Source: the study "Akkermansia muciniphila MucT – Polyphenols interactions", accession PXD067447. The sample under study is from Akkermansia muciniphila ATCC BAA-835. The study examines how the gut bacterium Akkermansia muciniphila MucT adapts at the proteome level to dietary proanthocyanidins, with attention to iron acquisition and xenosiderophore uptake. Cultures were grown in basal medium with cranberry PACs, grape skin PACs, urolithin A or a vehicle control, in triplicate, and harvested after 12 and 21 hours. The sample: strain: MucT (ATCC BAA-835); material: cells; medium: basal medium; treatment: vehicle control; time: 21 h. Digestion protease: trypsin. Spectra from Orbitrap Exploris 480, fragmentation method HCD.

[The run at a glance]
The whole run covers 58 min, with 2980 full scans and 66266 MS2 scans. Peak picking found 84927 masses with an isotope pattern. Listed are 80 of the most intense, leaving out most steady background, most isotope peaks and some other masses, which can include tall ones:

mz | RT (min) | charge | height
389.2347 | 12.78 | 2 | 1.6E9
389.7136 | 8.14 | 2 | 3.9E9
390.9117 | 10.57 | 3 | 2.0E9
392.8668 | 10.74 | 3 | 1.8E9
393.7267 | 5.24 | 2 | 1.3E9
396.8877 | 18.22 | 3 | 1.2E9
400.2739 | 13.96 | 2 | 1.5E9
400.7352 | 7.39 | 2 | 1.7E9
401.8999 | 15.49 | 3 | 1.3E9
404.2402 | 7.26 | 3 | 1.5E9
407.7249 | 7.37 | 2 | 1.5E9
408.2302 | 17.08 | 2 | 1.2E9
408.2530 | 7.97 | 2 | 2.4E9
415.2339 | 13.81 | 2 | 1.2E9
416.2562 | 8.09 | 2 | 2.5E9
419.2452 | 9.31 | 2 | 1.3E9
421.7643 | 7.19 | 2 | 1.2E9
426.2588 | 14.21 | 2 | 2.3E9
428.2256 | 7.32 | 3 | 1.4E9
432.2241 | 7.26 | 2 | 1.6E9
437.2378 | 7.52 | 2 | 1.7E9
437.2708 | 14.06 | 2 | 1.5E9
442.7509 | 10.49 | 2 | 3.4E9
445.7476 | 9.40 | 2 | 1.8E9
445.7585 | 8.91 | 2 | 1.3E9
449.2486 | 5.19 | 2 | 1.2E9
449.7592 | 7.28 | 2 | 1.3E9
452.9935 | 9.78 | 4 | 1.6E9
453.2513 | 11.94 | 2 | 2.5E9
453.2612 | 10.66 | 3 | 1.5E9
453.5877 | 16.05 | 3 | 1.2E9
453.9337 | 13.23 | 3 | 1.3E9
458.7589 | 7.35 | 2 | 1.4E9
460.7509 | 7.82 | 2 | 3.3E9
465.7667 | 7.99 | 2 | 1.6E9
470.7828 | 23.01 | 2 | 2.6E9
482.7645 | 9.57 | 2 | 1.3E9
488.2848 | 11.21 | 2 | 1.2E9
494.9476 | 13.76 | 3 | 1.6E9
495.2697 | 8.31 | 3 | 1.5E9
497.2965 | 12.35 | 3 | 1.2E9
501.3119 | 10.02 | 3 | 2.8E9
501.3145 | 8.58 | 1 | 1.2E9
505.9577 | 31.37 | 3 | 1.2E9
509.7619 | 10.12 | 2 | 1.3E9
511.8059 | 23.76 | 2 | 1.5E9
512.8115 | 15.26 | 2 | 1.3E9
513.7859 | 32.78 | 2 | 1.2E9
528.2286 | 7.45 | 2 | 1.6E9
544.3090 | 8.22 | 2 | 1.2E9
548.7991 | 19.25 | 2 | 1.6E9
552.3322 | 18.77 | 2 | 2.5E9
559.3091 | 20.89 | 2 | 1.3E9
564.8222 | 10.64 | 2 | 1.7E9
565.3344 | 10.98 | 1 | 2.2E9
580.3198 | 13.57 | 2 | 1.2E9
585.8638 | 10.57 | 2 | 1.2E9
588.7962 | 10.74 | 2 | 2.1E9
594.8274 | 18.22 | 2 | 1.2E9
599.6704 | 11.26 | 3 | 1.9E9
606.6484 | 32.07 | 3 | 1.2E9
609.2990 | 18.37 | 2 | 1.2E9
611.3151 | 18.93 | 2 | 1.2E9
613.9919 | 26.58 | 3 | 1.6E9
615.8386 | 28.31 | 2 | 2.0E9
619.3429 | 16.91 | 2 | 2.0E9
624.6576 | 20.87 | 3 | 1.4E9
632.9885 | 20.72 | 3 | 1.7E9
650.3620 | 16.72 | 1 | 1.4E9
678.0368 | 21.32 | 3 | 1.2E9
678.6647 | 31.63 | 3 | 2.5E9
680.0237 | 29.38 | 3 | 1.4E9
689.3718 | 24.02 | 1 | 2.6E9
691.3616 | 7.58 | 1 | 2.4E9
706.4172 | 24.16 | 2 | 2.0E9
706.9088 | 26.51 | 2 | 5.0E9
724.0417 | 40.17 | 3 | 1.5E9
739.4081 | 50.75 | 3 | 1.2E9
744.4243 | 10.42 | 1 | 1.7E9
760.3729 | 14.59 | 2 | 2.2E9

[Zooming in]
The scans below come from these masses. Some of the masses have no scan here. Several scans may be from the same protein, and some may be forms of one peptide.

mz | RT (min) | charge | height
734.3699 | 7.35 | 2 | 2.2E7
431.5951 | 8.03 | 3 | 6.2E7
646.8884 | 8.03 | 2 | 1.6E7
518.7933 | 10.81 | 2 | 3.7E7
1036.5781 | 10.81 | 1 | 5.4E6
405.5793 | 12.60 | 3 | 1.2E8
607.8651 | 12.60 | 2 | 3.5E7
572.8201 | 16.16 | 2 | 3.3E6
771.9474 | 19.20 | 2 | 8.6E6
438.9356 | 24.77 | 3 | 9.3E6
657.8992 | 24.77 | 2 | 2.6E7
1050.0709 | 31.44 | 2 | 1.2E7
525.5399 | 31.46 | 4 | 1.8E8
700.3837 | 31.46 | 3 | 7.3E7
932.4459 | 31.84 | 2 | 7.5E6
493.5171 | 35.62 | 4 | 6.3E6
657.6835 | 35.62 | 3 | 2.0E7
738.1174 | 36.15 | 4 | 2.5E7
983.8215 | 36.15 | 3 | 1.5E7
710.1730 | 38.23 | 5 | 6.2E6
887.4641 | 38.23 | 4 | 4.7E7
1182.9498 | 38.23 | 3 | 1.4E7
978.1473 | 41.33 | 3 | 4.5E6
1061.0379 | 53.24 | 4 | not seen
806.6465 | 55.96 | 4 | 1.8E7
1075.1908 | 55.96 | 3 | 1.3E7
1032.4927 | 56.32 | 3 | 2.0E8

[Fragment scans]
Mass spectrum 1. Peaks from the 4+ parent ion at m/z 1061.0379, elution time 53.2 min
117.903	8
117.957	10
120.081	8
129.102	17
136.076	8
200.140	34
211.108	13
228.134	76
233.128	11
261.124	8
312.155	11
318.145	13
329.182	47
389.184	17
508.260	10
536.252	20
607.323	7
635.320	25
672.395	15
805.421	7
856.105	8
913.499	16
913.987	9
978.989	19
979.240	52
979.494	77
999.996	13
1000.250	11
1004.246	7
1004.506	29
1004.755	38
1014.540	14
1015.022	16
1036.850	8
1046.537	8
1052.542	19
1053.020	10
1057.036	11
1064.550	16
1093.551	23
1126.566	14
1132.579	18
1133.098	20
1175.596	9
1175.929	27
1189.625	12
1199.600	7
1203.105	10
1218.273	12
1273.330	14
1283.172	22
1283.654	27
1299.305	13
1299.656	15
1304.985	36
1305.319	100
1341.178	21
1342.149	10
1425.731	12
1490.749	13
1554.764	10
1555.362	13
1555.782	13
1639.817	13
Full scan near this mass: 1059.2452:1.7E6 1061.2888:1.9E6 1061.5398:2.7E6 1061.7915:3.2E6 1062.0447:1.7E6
What it could be:
#1 NLTPYGAFVGLEEGIDGMIHVSDMSWTRKINHPSEVLK (prob. 90%)
From: 30S ribosomal protein S1 (Amuc_0247, B2UME1)
Assignments:
imm(F) 120.08
y1-H2O 129.10
imm(Y) 136.08
a2 200.14
b2-NH3 211.11
b2 228.13
b3-NH3 312.16
int. PYG 318.15
b3 329.18
int. PYGA 389.18
int. PYGAF 536.25
int. PYGAFV 635.32
y6 672.40
y15^2 913.50
y35^4 978.99
y35^4 M+1 979.24
y35^4 M+2 979.49
y27^3 1036.85
y29^3 1093.55
y30^3 1126.57
y19^2 1132.58
y31^3 1175.60
y31^3 M+1 1175.93
y33^3 1218.27
y22^2 1283.17
y35^3 1304.99
y35^3 M+1 1305.32
y25^2 1425.73
y27^2 1554.76
y29^2 1639.82

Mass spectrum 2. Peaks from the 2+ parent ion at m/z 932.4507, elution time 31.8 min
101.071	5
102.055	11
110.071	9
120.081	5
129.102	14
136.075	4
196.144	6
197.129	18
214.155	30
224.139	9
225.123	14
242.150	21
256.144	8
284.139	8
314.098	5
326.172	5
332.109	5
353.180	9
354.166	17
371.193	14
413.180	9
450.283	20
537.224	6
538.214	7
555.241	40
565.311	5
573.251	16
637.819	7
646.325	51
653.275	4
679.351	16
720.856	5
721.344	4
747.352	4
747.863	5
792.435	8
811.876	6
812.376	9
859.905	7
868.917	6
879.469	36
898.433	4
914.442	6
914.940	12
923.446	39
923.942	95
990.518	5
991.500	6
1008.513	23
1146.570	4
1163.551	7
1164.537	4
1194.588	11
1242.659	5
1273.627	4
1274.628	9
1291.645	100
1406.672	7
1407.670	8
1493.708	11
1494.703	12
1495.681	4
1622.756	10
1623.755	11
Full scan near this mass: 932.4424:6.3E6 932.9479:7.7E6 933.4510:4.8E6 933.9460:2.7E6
What it could be:
#1 QLESDPWESINDRFK (prob. 99%)
From: 30S ribosomal protein S1 (Amuc_0247, B2UME1)
Assignments:
a1 101.07
imm(E) 102.06
imm(F) 120.08
y1-H2O 129.10
a2 214.16
b2-H2O 224.14
b2-NH3 225.12
b2 242.15
int. PW-CO 256.14
int. PW 284.14
int. ESD-H2O 314.10
int. ESD 332.11
b3-H2O 353.18
b3-NH3 354.17
b3 371.19
int. PWE 413.18
y3 450.28
b5-H2O 555.24
y4 565.31
b5 573.25
y10-NH3^2 637.82
y10^2 646.33
b6-NH3 653.28
y5 679.35
y12^2 747.35
y6 792.44
y13^2 811.88
y13^2 M+1 812.38
y14-NH3^2 859.91
y7 879.47
prec-H2O^2 923.45
prec-NH3^2 923.94
y8 1008.51
y9 1194.59
y10-H2O 1273.63
y10-NH3 1274.63
y10 1291.65
y11 1406.67
y11 M+1 1407.67
y12 1493.71
y12 M+1 1494.70
y13 1622.76
y13 M+1 1623.76

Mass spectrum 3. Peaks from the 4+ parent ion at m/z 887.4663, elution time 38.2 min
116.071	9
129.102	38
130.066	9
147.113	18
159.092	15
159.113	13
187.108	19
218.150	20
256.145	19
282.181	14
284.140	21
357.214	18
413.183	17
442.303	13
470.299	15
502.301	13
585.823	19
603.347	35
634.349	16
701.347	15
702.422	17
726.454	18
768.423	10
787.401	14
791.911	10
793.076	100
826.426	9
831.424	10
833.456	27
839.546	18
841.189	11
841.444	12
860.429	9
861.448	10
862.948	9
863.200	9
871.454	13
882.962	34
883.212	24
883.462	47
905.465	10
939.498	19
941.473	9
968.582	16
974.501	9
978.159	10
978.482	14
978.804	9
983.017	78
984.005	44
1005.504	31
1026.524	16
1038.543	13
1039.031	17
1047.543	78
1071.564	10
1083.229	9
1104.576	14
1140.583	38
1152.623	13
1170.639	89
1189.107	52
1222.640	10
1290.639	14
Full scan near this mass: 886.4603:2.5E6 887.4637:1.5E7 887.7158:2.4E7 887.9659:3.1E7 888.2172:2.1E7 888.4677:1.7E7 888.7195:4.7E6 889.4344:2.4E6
What it could be:
#1 VSLGIKQLESDPWESINDRFKVGDMVTGQVAK (prob. 99%)
From: 30S ribosomal protein S1 (Amuc_0247, B2UME1)
Assignments:
y1-H2O 129.10
y1 147.11
imm(W) 159.09
y3^2 159.11
b2 187.11
y2 218.15
int. PW-CO 256.15
b3-H2O 282.18
int. PW 284.14
b4 357.21
int. PWE 413.18
a5 442.30
b5 470.30
y5 502.30
b11^2 585.82
y6 603.35
b12^2 634.35
y7 702.42
b7 726.45
y14^2 768.42
b14^2 791.91
y21^3 793.08
b15-H2O^2 826.43
y22^3 831.42
y8 833.46
b8 839.55
y23^3 860.43
y16^2 882.96
prec-NH3^4 883.21
b16-NH3^2 883.46
b24^3 905.47
y17^2 939.50
b9 968.58
y18-NH3^2 974.50
y18^2 983.02
y10 1005.50
y27^3 1026.52
y19-H2O^2 1038.54
y19-NH3^2 1039.03
y19^2 1047.54
y29^3 1083.23
y11 1104.58
y20^2 1140.58
b11-H2O 1152.62
b11 1170.64
y21^2 1189.11

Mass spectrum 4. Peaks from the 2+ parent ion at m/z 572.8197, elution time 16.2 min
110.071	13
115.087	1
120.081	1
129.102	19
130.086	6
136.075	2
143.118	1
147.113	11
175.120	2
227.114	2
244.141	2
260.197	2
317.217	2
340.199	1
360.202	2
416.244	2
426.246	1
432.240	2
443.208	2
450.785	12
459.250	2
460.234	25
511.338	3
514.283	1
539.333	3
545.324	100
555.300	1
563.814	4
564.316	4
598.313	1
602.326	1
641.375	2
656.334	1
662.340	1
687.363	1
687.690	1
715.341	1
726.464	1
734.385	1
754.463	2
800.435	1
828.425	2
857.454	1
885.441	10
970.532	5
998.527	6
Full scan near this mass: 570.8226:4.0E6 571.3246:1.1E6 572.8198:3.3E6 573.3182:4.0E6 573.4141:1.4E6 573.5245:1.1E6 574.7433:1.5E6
What it could be:
#1 EDQRVSLGIK (prob. 99%)
From: 30S ribosomal protein S1 (Amuc_0247, B2UME1)
Assignments:
y1-H2O 129.10
y1-NH3 130.09
y1 147.11
y2 260.20
y3 317.22
y8^2 450.79
prec-H2O^2 563.81
prec-H2O^2 M+1 564.32
b6 715.34
b7 828.43
b8 885.44
a9 970.53
b9 998.53

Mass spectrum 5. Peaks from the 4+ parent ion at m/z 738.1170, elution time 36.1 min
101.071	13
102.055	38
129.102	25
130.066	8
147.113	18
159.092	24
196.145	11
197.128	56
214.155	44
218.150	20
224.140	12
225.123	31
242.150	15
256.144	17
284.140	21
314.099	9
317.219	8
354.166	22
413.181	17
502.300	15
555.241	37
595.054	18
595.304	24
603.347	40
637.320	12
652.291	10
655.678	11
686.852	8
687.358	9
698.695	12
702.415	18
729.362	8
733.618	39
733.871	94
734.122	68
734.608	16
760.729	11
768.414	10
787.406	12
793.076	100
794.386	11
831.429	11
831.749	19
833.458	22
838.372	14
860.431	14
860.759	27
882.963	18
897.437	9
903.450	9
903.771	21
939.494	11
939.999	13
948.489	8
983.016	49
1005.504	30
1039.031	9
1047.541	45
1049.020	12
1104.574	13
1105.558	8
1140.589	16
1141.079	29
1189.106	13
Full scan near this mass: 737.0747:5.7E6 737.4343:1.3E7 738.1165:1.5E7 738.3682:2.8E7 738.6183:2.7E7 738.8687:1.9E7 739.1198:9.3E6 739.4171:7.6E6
Relative to scan 3, the neutral mass is about 597.40 Da lighter. Shared peaks include that scan's y17^2, y18^2, y19^2, y20^2, y21^2, y21^3, y22^3 and y23^3. Moved by the same mass: that scan's b8 to 242.15 (b2 here).
What it could be:
#1 QLESDPWESINDRFKVGDMVTGQVAK (prob. 99%)
From: 30S ribosomal protein S1 (Amuc_0247, B2UME1)
Assignments:
a1 101.07
imm(E) 102.06
y1-H2O 129.10
y1 147.11
imm(W) 159.09
a2 214.16
y2 218.15
b2-H2O 224.14
b2-NH3 225.12
b2 242.15
int. PW-CO 256.14
int. PW 284.14
y3 317.22
b3-NH3 354.17
int. PWE 413.18
y5 502.30
b5-H2O 555.24
y6 603.35
b6-H2O 652.29
y18^3 655.68
y19^3 698.70
y7 702.42
prec-H2O^4 733.62
prec-NH3^4 733.87
prec-NH3^4 M+1 734.12
y20^3 760.73
y14^2 768.41
y21^3 793.08
y22^3 831.43
y8 833.46
b7-H2O 838.37
y23^3 860.43
y23^3 M+1 860.76
y16^2 882.96
y24^3 903.45
y17^2 939.49
y17^2 M+1 940.00
y9 948.49
y18^2 983.02
y10 1005.50
y19-NH3^2 1039.03
y19^2 1047.54
y11 1104.57
y20^2 1140.59
y21^2 1189.11

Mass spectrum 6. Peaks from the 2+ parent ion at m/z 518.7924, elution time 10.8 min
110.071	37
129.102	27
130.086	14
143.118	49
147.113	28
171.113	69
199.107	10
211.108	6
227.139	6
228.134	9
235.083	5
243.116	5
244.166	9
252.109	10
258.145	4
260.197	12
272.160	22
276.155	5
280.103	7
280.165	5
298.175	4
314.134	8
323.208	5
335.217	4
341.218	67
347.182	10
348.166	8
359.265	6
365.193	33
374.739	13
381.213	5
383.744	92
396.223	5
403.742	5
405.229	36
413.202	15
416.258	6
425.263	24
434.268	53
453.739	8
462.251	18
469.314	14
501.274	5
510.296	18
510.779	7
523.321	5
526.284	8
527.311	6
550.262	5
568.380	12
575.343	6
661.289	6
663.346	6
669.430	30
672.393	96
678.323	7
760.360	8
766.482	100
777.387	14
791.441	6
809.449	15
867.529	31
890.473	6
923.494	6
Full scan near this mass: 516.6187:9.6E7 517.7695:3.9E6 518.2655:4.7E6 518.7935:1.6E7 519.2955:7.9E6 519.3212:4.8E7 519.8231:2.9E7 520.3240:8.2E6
What it could be:
#1 INHPSEVLK (prob. 99%)
From: 30S ribosomal protein S1 (Amuc_0247, B2UME1)
Assignments:
imm(H) 110.07
y1-H2O 129.10
y1-NH3 130.09
y1 147.11
b2-NH3 211.11
b2 228.13
y2 260.20
int. PSE 314.13
b3-H2O 347.18
b3-NH3 348.17
y3 359.27
b3 365.19
y7-H2O^2 396.22
y7^2 405.23
int. PSEV 413.20
y8-NH3^2 453.74
int. PSEVL 526.28
y5 575.34
b6-NH3 661.29
y6 672.39
b6 678.32
b7-NH3 760.36
b7 777.39
y7-H2O 791.44
y7 809.45
b8 890.47
y8 923.49

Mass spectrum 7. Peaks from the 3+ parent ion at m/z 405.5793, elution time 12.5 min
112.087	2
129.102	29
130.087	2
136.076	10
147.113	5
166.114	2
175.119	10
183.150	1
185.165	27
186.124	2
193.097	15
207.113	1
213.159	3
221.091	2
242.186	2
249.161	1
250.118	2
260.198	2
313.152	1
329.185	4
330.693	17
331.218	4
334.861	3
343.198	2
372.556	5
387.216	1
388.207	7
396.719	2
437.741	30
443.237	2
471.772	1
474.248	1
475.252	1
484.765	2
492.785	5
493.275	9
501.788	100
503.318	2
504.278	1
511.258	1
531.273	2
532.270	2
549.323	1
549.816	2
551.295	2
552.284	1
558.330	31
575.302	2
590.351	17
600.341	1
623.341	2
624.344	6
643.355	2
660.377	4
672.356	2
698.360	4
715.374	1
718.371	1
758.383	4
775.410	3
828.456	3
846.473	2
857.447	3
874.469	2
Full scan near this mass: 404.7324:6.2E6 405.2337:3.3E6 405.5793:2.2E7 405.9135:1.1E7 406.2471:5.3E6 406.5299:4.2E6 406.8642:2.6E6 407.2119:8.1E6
What it could be:
#1 VIKVDSIERR (prob. 99%)
From: 30S ribosomal protein S1 (Amuc_0247, B2UME1)
Assignments:
imm(R-NH3) 112.09
y2^2 166.11
y1 175.12
a2 185.17
b2 213.16
int. IK 242.19
y5^2 330.69
y2 331.22
y8^3 334.86
int. KVD 343.20
y9^3 372.56
y6^2 388.21
y7^2 437.74
y3-NH3 443.24
y8-H2O^2 492.79
y8-NH3^2 493.28
y8^2 501.79
y9-H2O^2 549.32
y9-NH3^2 549.82
y9^2 558.33
y5-NH3 643.36
y5 660.38
y6-NH3 758.38
y6 775.41
y7-NH3 857.45
y7 874.47

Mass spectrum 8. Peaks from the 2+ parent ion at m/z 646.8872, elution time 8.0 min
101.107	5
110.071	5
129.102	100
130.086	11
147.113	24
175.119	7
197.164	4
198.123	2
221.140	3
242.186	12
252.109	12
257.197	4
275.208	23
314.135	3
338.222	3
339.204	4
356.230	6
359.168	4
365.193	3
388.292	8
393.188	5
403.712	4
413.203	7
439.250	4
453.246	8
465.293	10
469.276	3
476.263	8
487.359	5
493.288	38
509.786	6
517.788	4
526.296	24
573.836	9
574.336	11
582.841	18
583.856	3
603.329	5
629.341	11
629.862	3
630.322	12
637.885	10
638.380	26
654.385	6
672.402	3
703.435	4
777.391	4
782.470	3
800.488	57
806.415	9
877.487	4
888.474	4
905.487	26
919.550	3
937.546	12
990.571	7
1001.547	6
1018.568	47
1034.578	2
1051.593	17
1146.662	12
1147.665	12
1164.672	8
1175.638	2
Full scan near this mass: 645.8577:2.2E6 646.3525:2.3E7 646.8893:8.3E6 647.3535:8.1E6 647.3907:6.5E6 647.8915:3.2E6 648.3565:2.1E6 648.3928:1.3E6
What it could be:
#1 KINHPSEVLKK (prob. 99%)
From: 30S ribosomal protein S1 (Amuc_0247, B2UME1)
Assignments:
a1 101.11
imm(H) 110.07
y1-H2O 129.10
y1-NH3 130.09
y1 147.11
b2 242.19
int. NH 252.11
y2-H2O 257.20
y2 275.21
int. PSE 314.14
b3-H2O 338.22
b3-NH3 339.20
b3 356.23
int. INH 365.19
y3 388.29
b7^2 403.71
int. PSEV 413.20
b8^2 453.25
a4 465.29
y8^2 469.28
b4-NH3 476.26
y4 487.36
b4 493.29
b9^2 509.79
y9-NH3^2 517.79
y9^2 526.30
b10^2 573.84
b10^2 M+1 574.34
y10^2 582.84
prec-H2O^2 637.89
prec-NH3^2 638.38
int. PSEVLK 654.39
y6 703.44
y7-H2O 782.47
y7 800.49
b7 806.42
a8 877.49
b8 905.49
y8 937.55
a9 990.57
b9-NH3 1001.55
b9 1018.57
y9 1051.59
b10 1146.66
b10 M+1 1147.67
y10 1164.67

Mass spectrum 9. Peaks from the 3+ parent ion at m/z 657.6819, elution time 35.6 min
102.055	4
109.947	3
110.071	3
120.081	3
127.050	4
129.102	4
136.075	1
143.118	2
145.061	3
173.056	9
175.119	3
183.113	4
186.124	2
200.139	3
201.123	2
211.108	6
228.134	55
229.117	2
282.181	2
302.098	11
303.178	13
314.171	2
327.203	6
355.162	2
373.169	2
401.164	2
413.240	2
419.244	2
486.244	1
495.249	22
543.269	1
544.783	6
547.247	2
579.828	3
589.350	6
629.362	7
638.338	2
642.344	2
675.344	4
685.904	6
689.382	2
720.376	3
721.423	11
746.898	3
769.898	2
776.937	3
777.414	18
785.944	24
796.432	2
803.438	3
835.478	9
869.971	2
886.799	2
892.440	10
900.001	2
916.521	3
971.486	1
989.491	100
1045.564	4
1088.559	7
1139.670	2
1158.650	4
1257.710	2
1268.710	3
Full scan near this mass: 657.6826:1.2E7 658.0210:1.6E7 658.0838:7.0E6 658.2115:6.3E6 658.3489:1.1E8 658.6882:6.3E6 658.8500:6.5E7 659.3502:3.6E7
What it could be:
#1 GDEVEAIVLEIKKEDQR (prob. 90%)
From: 30S ribosomal protein S1 (Amuc_0247, B2UME1)
Assignments:
imm(E) 102.06
a2 145.06
b2 173.06
y1 175.12
b3 302.10
y2 303.18
int. EAI 314.17
a4 373.17
b4 401.16
int. VEAI 413.24
y4 547.25
y9^2 579.83
y10^2 629.36
y5 675.34
y11^2 685.90
y12^2 721.42
y13-H2O^2 776.94
y13^2 785.94
y6 803.44
y14^2 835.48
y15^2 900.00
y7 916.52
y8 1045.56
y9 1158.65
y10 1257.71

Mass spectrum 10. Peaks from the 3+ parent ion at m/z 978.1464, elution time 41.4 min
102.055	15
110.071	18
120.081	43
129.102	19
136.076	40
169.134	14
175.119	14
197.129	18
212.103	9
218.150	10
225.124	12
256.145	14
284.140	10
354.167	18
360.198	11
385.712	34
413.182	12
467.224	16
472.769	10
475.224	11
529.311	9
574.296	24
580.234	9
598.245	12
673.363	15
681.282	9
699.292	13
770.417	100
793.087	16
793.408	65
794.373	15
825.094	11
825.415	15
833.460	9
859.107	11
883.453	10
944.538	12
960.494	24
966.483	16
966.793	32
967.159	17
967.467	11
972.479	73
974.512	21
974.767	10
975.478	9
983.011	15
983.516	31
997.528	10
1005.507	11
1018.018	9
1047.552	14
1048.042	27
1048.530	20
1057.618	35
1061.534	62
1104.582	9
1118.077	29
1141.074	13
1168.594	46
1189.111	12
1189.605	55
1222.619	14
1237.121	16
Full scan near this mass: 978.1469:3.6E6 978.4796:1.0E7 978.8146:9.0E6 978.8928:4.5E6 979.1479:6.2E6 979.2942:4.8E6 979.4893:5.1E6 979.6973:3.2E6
Compared with scan 5, this peptide measures about 17.02 Da lighter. Recurring here: scan 5's y2, y8, y10, y11, y18^2, y19^2 and y21^2. Shifted by that mass: scan 5's b2 to 225.12.
What it could be:
#1 (pyro)-QLESDPWESINDRFKVGDMVTGQVAK (prob. 90%)
From: 30S ribosomal protein S1 (Amuc_0247, B2UME1)
Assignments:
imm(E) 102.06
imm(F) 120.08
y1-H2O 129.10
a2 197.13
y2 218.15
b2 225.12
b3 354.17
y8 833.46
prec-NH3^3 972.48
y18-NH3^2 974.51
y18^2 983.01
y18^2 M+1 983.52
y10 1005.51
y19^2 1047.55
y11 1104.58
y21^2 1189.11

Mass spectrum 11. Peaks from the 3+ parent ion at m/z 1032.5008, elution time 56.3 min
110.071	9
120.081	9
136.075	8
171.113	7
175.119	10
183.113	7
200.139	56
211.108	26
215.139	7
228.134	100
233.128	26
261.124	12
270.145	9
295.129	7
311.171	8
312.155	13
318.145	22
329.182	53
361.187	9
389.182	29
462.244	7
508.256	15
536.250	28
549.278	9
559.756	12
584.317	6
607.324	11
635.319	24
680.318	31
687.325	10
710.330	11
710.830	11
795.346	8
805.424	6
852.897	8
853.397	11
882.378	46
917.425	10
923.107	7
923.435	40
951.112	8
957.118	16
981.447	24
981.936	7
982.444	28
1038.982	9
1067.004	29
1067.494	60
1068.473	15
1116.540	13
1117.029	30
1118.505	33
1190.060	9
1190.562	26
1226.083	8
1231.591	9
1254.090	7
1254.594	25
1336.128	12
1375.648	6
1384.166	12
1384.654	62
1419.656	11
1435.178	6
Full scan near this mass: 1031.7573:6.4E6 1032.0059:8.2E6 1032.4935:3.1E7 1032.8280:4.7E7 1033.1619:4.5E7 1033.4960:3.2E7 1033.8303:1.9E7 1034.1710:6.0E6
Relative to scan 1, the neutral mass is about 1145.64 Da lighter. The peaks in common include that scan's b2 and b3. Moved by the same mass, divided by the ion's charge: scan 1's y19^2 to 559.76 (y9^2 here), y25^2 to 852.90 (y15^2 here), y27^2 to 981.94 (y17^2 here), y35^3 to 923.11 (y25^3 here).
What it could be:
#1 NLTPYGAFVGLEEGIDGMIHVSDMSWTR (prob. 90%)
From: 30S ribosomal protein S1 (Amuc_0247, B2UME1)
Assignments:
imm(H) 110.07
imm(F) 120.08
imm(Y) 136.08
int. GL 171.11
y1 175.12
a2 200.14
b2-NH3 211.11
int. LT 215.14
b2 228.13
int. PY-CO 233.13
int. PY 261.12
b3-H2O 311.17
b3-NH3 312.16
int. PYG 318.15
b3 329.18
int. PYGA 389.18
y3 462.24
int. PYGAF 536.25
y4 549.28
y9^2 559.76
int. PYGAFV 635.32
y5 680.32
y12^2 710.33
y12^2 M+1 710.83
y6 795.35
y15^2 852.90
y15^2 M+1 853.40
y7 882.38
y16^2 917.43
y25^3 923.11
y8 981.45
y17^2 981.94
y8 M+1 982.44
y9 1118.51
y21^2 1190.06
y10 1231.59
y23^2 1254.09
y12 1419.66

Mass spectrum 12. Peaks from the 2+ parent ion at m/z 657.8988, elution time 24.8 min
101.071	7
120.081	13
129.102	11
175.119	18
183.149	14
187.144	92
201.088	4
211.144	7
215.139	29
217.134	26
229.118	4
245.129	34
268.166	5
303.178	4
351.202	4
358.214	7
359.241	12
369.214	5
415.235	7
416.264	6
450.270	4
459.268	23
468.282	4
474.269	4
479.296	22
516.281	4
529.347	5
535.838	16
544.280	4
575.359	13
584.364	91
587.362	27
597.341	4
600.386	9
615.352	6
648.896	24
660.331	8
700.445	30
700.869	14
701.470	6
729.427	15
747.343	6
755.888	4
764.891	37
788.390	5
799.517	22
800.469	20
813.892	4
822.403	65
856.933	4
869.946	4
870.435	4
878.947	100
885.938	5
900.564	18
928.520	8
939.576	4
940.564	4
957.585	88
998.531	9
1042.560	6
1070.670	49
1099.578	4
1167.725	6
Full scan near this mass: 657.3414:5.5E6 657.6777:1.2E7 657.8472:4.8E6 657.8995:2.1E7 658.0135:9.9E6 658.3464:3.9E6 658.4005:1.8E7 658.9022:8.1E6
What it could be:
#1 FPIGTVIKGQVR (prob. 99%)
From: 30S ribosomal protein S1 (Amuc_0247, B2UME1)
Assignments:
imm(Q) 101.07
imm(F) 120.08
y1 175.12
int. PI-CO 183.15
int. PI 211.14
a2 217.13
b2 245.13
int. PIG 268.17
b3 358.21
int. PIGT 369.21
b4 415.24
y4 459.27
int. PIGTV 468.28
y9^2 479.30
b5 516.28
y10^2 535.84
y11-H2O^2 575.36
y11^2 584.36
y5 587.36
b6-H2O 597.34
b6 615.35
prec-H2O^2 648.90
y6 700.45
y7 799.52
y8 900.56
y9-H2O 939.58
y9-NH3 940.56
y9 957.59
y10 1070.67
y11 1167.73

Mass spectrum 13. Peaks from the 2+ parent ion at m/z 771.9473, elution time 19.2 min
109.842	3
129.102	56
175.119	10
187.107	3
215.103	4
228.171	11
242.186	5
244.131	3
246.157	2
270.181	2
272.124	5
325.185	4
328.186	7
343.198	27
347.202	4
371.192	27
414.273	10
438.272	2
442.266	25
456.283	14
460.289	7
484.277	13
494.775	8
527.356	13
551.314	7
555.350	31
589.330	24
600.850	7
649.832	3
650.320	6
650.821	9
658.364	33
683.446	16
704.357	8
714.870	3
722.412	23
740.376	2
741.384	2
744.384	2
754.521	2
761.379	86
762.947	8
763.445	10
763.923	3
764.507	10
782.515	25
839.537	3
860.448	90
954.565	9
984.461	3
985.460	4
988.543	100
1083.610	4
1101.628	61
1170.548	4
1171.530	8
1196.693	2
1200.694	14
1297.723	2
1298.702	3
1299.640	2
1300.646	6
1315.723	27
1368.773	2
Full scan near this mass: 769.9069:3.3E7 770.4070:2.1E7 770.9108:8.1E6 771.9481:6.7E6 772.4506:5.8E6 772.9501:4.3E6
What it could be:
#1 VKDVIKVGDEITAR (prob. 99%)
From: 30S ribosomal protein S1 (Amuc_0247, B2UME1)
Assignments:
y1 175.12
int. DV-CO 187.11
int. DV 215.10
b2 228.17
int. IK 242.19
int. KD 244.13
y2 246.16
int. VGD 272.12
b3-H2O 325.19
int. DVI 328.19
b3 343.20
y3 347.20
a4 414.27
b4 442.27
int. KDVI 456.28
y4 460.29
y9^2 494.78
a5 527.36
y10^2 551.31
b5 555.35
y5 589.33
y11^2 600.85
y12^2 658.36
b6 683.45
y6 704.36
y13^2 722.41
a7 754.52
y7 761.38
prec-H2O^2 762.95
prec-H2O^2 M+1 763.45
b7-H2O 764.51
b7 782.52
b8 839.54
y8 860.45
b9 954.57
y9 988.54
b10 1083.61
y10 1101.63
b11 1196.69
y11 1200.69
y12-NH3 1298.70
y12 1315.72
b13 1368.77

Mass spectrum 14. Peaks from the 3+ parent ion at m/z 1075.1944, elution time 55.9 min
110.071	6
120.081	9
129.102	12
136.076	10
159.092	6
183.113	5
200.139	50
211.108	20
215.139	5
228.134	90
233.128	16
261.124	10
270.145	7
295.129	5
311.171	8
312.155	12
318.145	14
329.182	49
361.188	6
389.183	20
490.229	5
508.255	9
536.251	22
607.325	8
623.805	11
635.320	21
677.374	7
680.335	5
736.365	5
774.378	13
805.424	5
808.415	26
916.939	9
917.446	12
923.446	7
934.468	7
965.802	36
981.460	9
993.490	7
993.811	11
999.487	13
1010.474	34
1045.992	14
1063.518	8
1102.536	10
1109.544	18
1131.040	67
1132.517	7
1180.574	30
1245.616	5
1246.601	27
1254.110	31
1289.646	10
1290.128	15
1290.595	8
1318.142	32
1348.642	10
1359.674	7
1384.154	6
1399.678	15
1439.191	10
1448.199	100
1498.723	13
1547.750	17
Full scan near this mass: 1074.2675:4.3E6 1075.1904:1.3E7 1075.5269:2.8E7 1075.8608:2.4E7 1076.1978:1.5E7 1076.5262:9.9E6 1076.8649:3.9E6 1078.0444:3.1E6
Against scan 11, this peptide measures about 128.08 Da heavier. Shared peaks include that scan's b2 and b3. Moved by the same mass: scan 11's y4 to 677.37 (y5 here), y5 to 808.42 (y6 here), y6 to 923.45 (y7 here), y7 to 1010.47 (y8 here), y8 to 1109.54 (y9 here).
What it could be:
#1 NLTPYGAFVGLEEGIDGMIHVSDMSWTRK (prob. 99%)
From: 30S ribosomal protein S1 (Amuc_0247, B2UME1)
Assignments:
imm(H) 110.07
imm(F) 120.08
y1-H2O 129.10
imm(Y) 136.08
imm(W) 159.09
a2 200.14
b2-NH3 211.11
int. LT 215.14
b2 228.13
int. PY-CO 233.13
int. PY 261.12
b3-H2O 311.17
b3-NH3 312.16
int. PYG 318.15
b3 329.18
int. PYGA 389.18
int. PYGAF 536.25
y10^2 623.81
int. PYGAFV 635.32
y5 677.37
y13^2 774.38
y6 808.42
y16^2 916.94
y16^2 M+1 917.45
y7 923.45
y26^3 965.80
y17^2 981.46
y27^3 999.49
y8 1010.47
y18^2 1045.99
y19^2 1102.54
y9 1109.54
y20^2 1131.04
y21^2 1180.57
b12-NH3 1245.62
y10 1246.60
y22^2 1254.11
y24^2 1318.14
y11 1359.67
y25^2 1399.68
y26-H2O^2 1439.19
y26^2 1448.20
y27^2 1498.72
y13 1547.75

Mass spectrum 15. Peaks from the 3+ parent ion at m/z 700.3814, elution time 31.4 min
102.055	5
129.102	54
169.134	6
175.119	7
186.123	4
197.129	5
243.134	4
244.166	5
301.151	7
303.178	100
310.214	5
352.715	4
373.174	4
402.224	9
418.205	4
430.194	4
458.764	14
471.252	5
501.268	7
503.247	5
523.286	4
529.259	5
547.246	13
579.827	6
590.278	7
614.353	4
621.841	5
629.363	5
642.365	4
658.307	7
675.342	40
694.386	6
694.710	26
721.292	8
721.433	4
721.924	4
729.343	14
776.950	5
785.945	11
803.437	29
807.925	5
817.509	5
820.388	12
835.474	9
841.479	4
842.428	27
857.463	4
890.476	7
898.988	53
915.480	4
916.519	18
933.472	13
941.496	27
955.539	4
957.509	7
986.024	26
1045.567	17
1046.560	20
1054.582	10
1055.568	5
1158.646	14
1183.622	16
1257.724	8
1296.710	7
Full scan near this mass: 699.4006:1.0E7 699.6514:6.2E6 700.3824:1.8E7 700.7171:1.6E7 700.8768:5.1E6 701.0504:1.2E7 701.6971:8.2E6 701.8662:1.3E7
Relative to scan 9, this peptide measures about 128.10 Da heavier. Shared peaks include that scan's y7, y8, y9, y9^2, y10, y10^2, y13^2 and y14^2. Shifted by that mass: scan 9's b2 to 301.15 (b3 here), b3 to 430.19 (b4 here), b4 to 529.26 (b5 here).
What it could be:
#1 KGDEVEAIVLEIKKEDQR (prob. 99%)
From: 30S ribosomal protein S1 (Amuc_0247, B2UME1)
Assignments:
imm(E) 102.06
y1 175.12
b2 186.12
int. LE 243.13
b3 301.15
y2 303.18
int. KED 373.17
y6^2 402.22
y3 418.21
b4 430.19
y7^2 458.76
b9^2 471.25
a5 501.27
y8^2 523.29
b5 529.26
y4 547.25
y9^2 579.83
y10^2 629.36
b6 658.31
y5 675.34
prec-H2O^3 694.39
prec-NH3^3 694.71
b7 729.34
b14^2 776.95
y13^2 785.95
y6 803.44
y14^2 835.47
b15^2 841.48
b8 842.43
b16-NH3^2 890.48
b16^2 898.99
y7 916.52
b9 941.50
y16^2 957.51
y17^2 986.02
y8 1045.57
b10 1054.58
y9 1158.65
b11 1183.62
y10 1257.72
b12 1296.71

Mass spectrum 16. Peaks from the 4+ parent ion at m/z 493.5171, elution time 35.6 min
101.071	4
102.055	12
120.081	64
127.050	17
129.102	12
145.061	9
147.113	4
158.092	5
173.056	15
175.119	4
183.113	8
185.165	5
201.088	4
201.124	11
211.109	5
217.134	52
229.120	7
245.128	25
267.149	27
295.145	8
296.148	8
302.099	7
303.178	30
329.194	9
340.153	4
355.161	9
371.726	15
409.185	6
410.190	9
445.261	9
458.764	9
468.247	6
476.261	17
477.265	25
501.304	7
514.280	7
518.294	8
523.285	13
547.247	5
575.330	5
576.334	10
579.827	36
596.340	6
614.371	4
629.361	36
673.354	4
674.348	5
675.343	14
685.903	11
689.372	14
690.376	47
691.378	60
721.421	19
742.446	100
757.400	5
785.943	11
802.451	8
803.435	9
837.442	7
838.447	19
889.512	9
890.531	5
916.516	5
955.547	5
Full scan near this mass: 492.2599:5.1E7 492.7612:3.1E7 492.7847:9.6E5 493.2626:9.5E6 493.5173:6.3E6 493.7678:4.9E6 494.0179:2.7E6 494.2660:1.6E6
The same neutral mass as scan 9, in a different charge state and at about the same time. Recurring here: that scan's y5, y6, y7, y9^2, y10^2, y11^2, y12^2 and y13^2.
What it could be:
#1 GDEVEAIVLEIKKEDQR (prob. 99%)
From: 30S ribosomal protein S1 (Amuc_0247, B2UME1)
Assignments:
imm(Q) 101.07
imm(E) 102.06
a2 145.06
y1-NH3 158.09
b2 173.06
y1 175.12
b3 302.10
y2 303.18
y7^2 458.76
y8-H2O^2 514.28
y8^2 523.29
y4 547.25
y9^2 579.83
y10^2 629.36
y5 675.34
y11^2 685.90
y12^2 721.42
y13^2 785.94
y6 803.44
y7 916.52
Likely interfering peptide: FFNVFGPR, charge 2, m/z 492.26; its peaks: b2 295.15, y3 329.19, b3 409.19, y4 476.26, y5 575.33, y6 689.37

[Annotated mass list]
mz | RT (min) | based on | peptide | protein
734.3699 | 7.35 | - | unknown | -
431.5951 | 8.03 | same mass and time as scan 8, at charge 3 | KINHPSEVLKK | 30S ribosomal protein S1 (B2UME1)
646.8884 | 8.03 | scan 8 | KINHPSEVLKK | 30S ribosomal protein S1 (B2UME1)
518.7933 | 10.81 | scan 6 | INHPSEVLK | 30S ribosomal protein S1 (B2UME1)
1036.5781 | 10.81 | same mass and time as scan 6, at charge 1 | INHPSEVLK | 30S ribosomal protein S1 (B2UME1)
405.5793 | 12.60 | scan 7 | VIKVDSIERR | 30S ribosomal protein S1 (B2UME1)
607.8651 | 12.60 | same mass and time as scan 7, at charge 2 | VIKVDSIERR | 30S ribosomal protein S1 (B2UME1)
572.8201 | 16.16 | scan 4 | EDQRVSLGIK | 30S ribosomal protein S1 (B2UME1)
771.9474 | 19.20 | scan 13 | VKDVIKVGDEITAR | 30S ribosomal protein S1 (B2UME1)
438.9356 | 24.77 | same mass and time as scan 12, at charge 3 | FPIGTVIKGQVR | 30S ribosomal protein S1 (B2UME1)
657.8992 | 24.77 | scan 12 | FPIGTVIKGQVR | 30S ribosomal protein S1 (B2UME1)
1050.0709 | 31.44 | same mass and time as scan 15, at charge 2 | KGDEVEAIVLEIKKEDQR | 30S ribosomal protein S1 (B2UME1)
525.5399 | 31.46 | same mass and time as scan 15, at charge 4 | KGDEVEAIVLEIKKEDQR | 30S ribosomal protein S1 (B2UME1)
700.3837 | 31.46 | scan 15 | KGDEVEAIVLEIKKEDQR | 30S ribosomal protein S1 (B2UME1)
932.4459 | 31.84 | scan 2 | QLESDPWESINDRFK | 30S ribosomal protein S1 (B2UME1)
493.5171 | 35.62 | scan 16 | GDEVEAIVLEIKKEDQR | 30S ribosomal protein S1 (B2UME1)
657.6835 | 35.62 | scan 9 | GDEVEAIVLEIKKEDQR | 30S ribosomal protein S1 (B2UME1)
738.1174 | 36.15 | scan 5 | QLESDPWESINDRFKVGDMVTGQVAK | 30S ribosomal protein S1 (B2UME1)
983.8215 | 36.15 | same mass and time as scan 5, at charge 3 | QLESDPWESINDRFKVGDMVTGQVAK | 30S ribosomal protein S1 (B2UME1)
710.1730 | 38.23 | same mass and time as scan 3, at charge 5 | VSLGIKQLESDPWESINDRFKVGDMVTGQVAK | 30S ribosomal protein S1 (B2UME1)
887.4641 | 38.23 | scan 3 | VSLGIKQLESDPWESINDRFKVGDMVTGQVAK | 30S ribosomal protein S1 (B2UME1)
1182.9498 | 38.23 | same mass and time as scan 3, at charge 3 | VSLGIKQLESDPWESINDRFKVGDMVTGQVAK | 30S ribosomal protein S1 (B2UME1)
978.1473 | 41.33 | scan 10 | (pyro)-QLESDPWESINDRFKVGDMVTGQVAK | 30S ribosomal protein S1 (B2UME1)
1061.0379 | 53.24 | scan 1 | NLTPYGAFVGLEEGIDGMIHVSDMSWTRKINHPSEVLK | 30S ribosomal protein S1 (B2UME1)
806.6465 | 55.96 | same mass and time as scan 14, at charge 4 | NLTPYGAFVGLEEGIDGMIHVSDMSWTRK | 30S ribosomal protein S1 (B2UME1)
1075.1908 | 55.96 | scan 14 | NLTPYGAFVGLEEGIDGMIHVSDMSWTRK | 30S ribosomal protein S1 (B2UME1)
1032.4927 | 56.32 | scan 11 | NLTPYGAFVGLEEGIDGMIHVSDMSWTR | 30S ribosomal protein S1 (B2UME1)

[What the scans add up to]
- Scans 1, 2, 3, 4, 5, 6, 7, 8, 9, 10, 11, 12, 13, 14, 15 and 16: 14 peptides of 30S ribosomal protein S1 (Amuc_0247, B2UME1). These scans cover residues 355-454 and 485-508 of its 562 residues.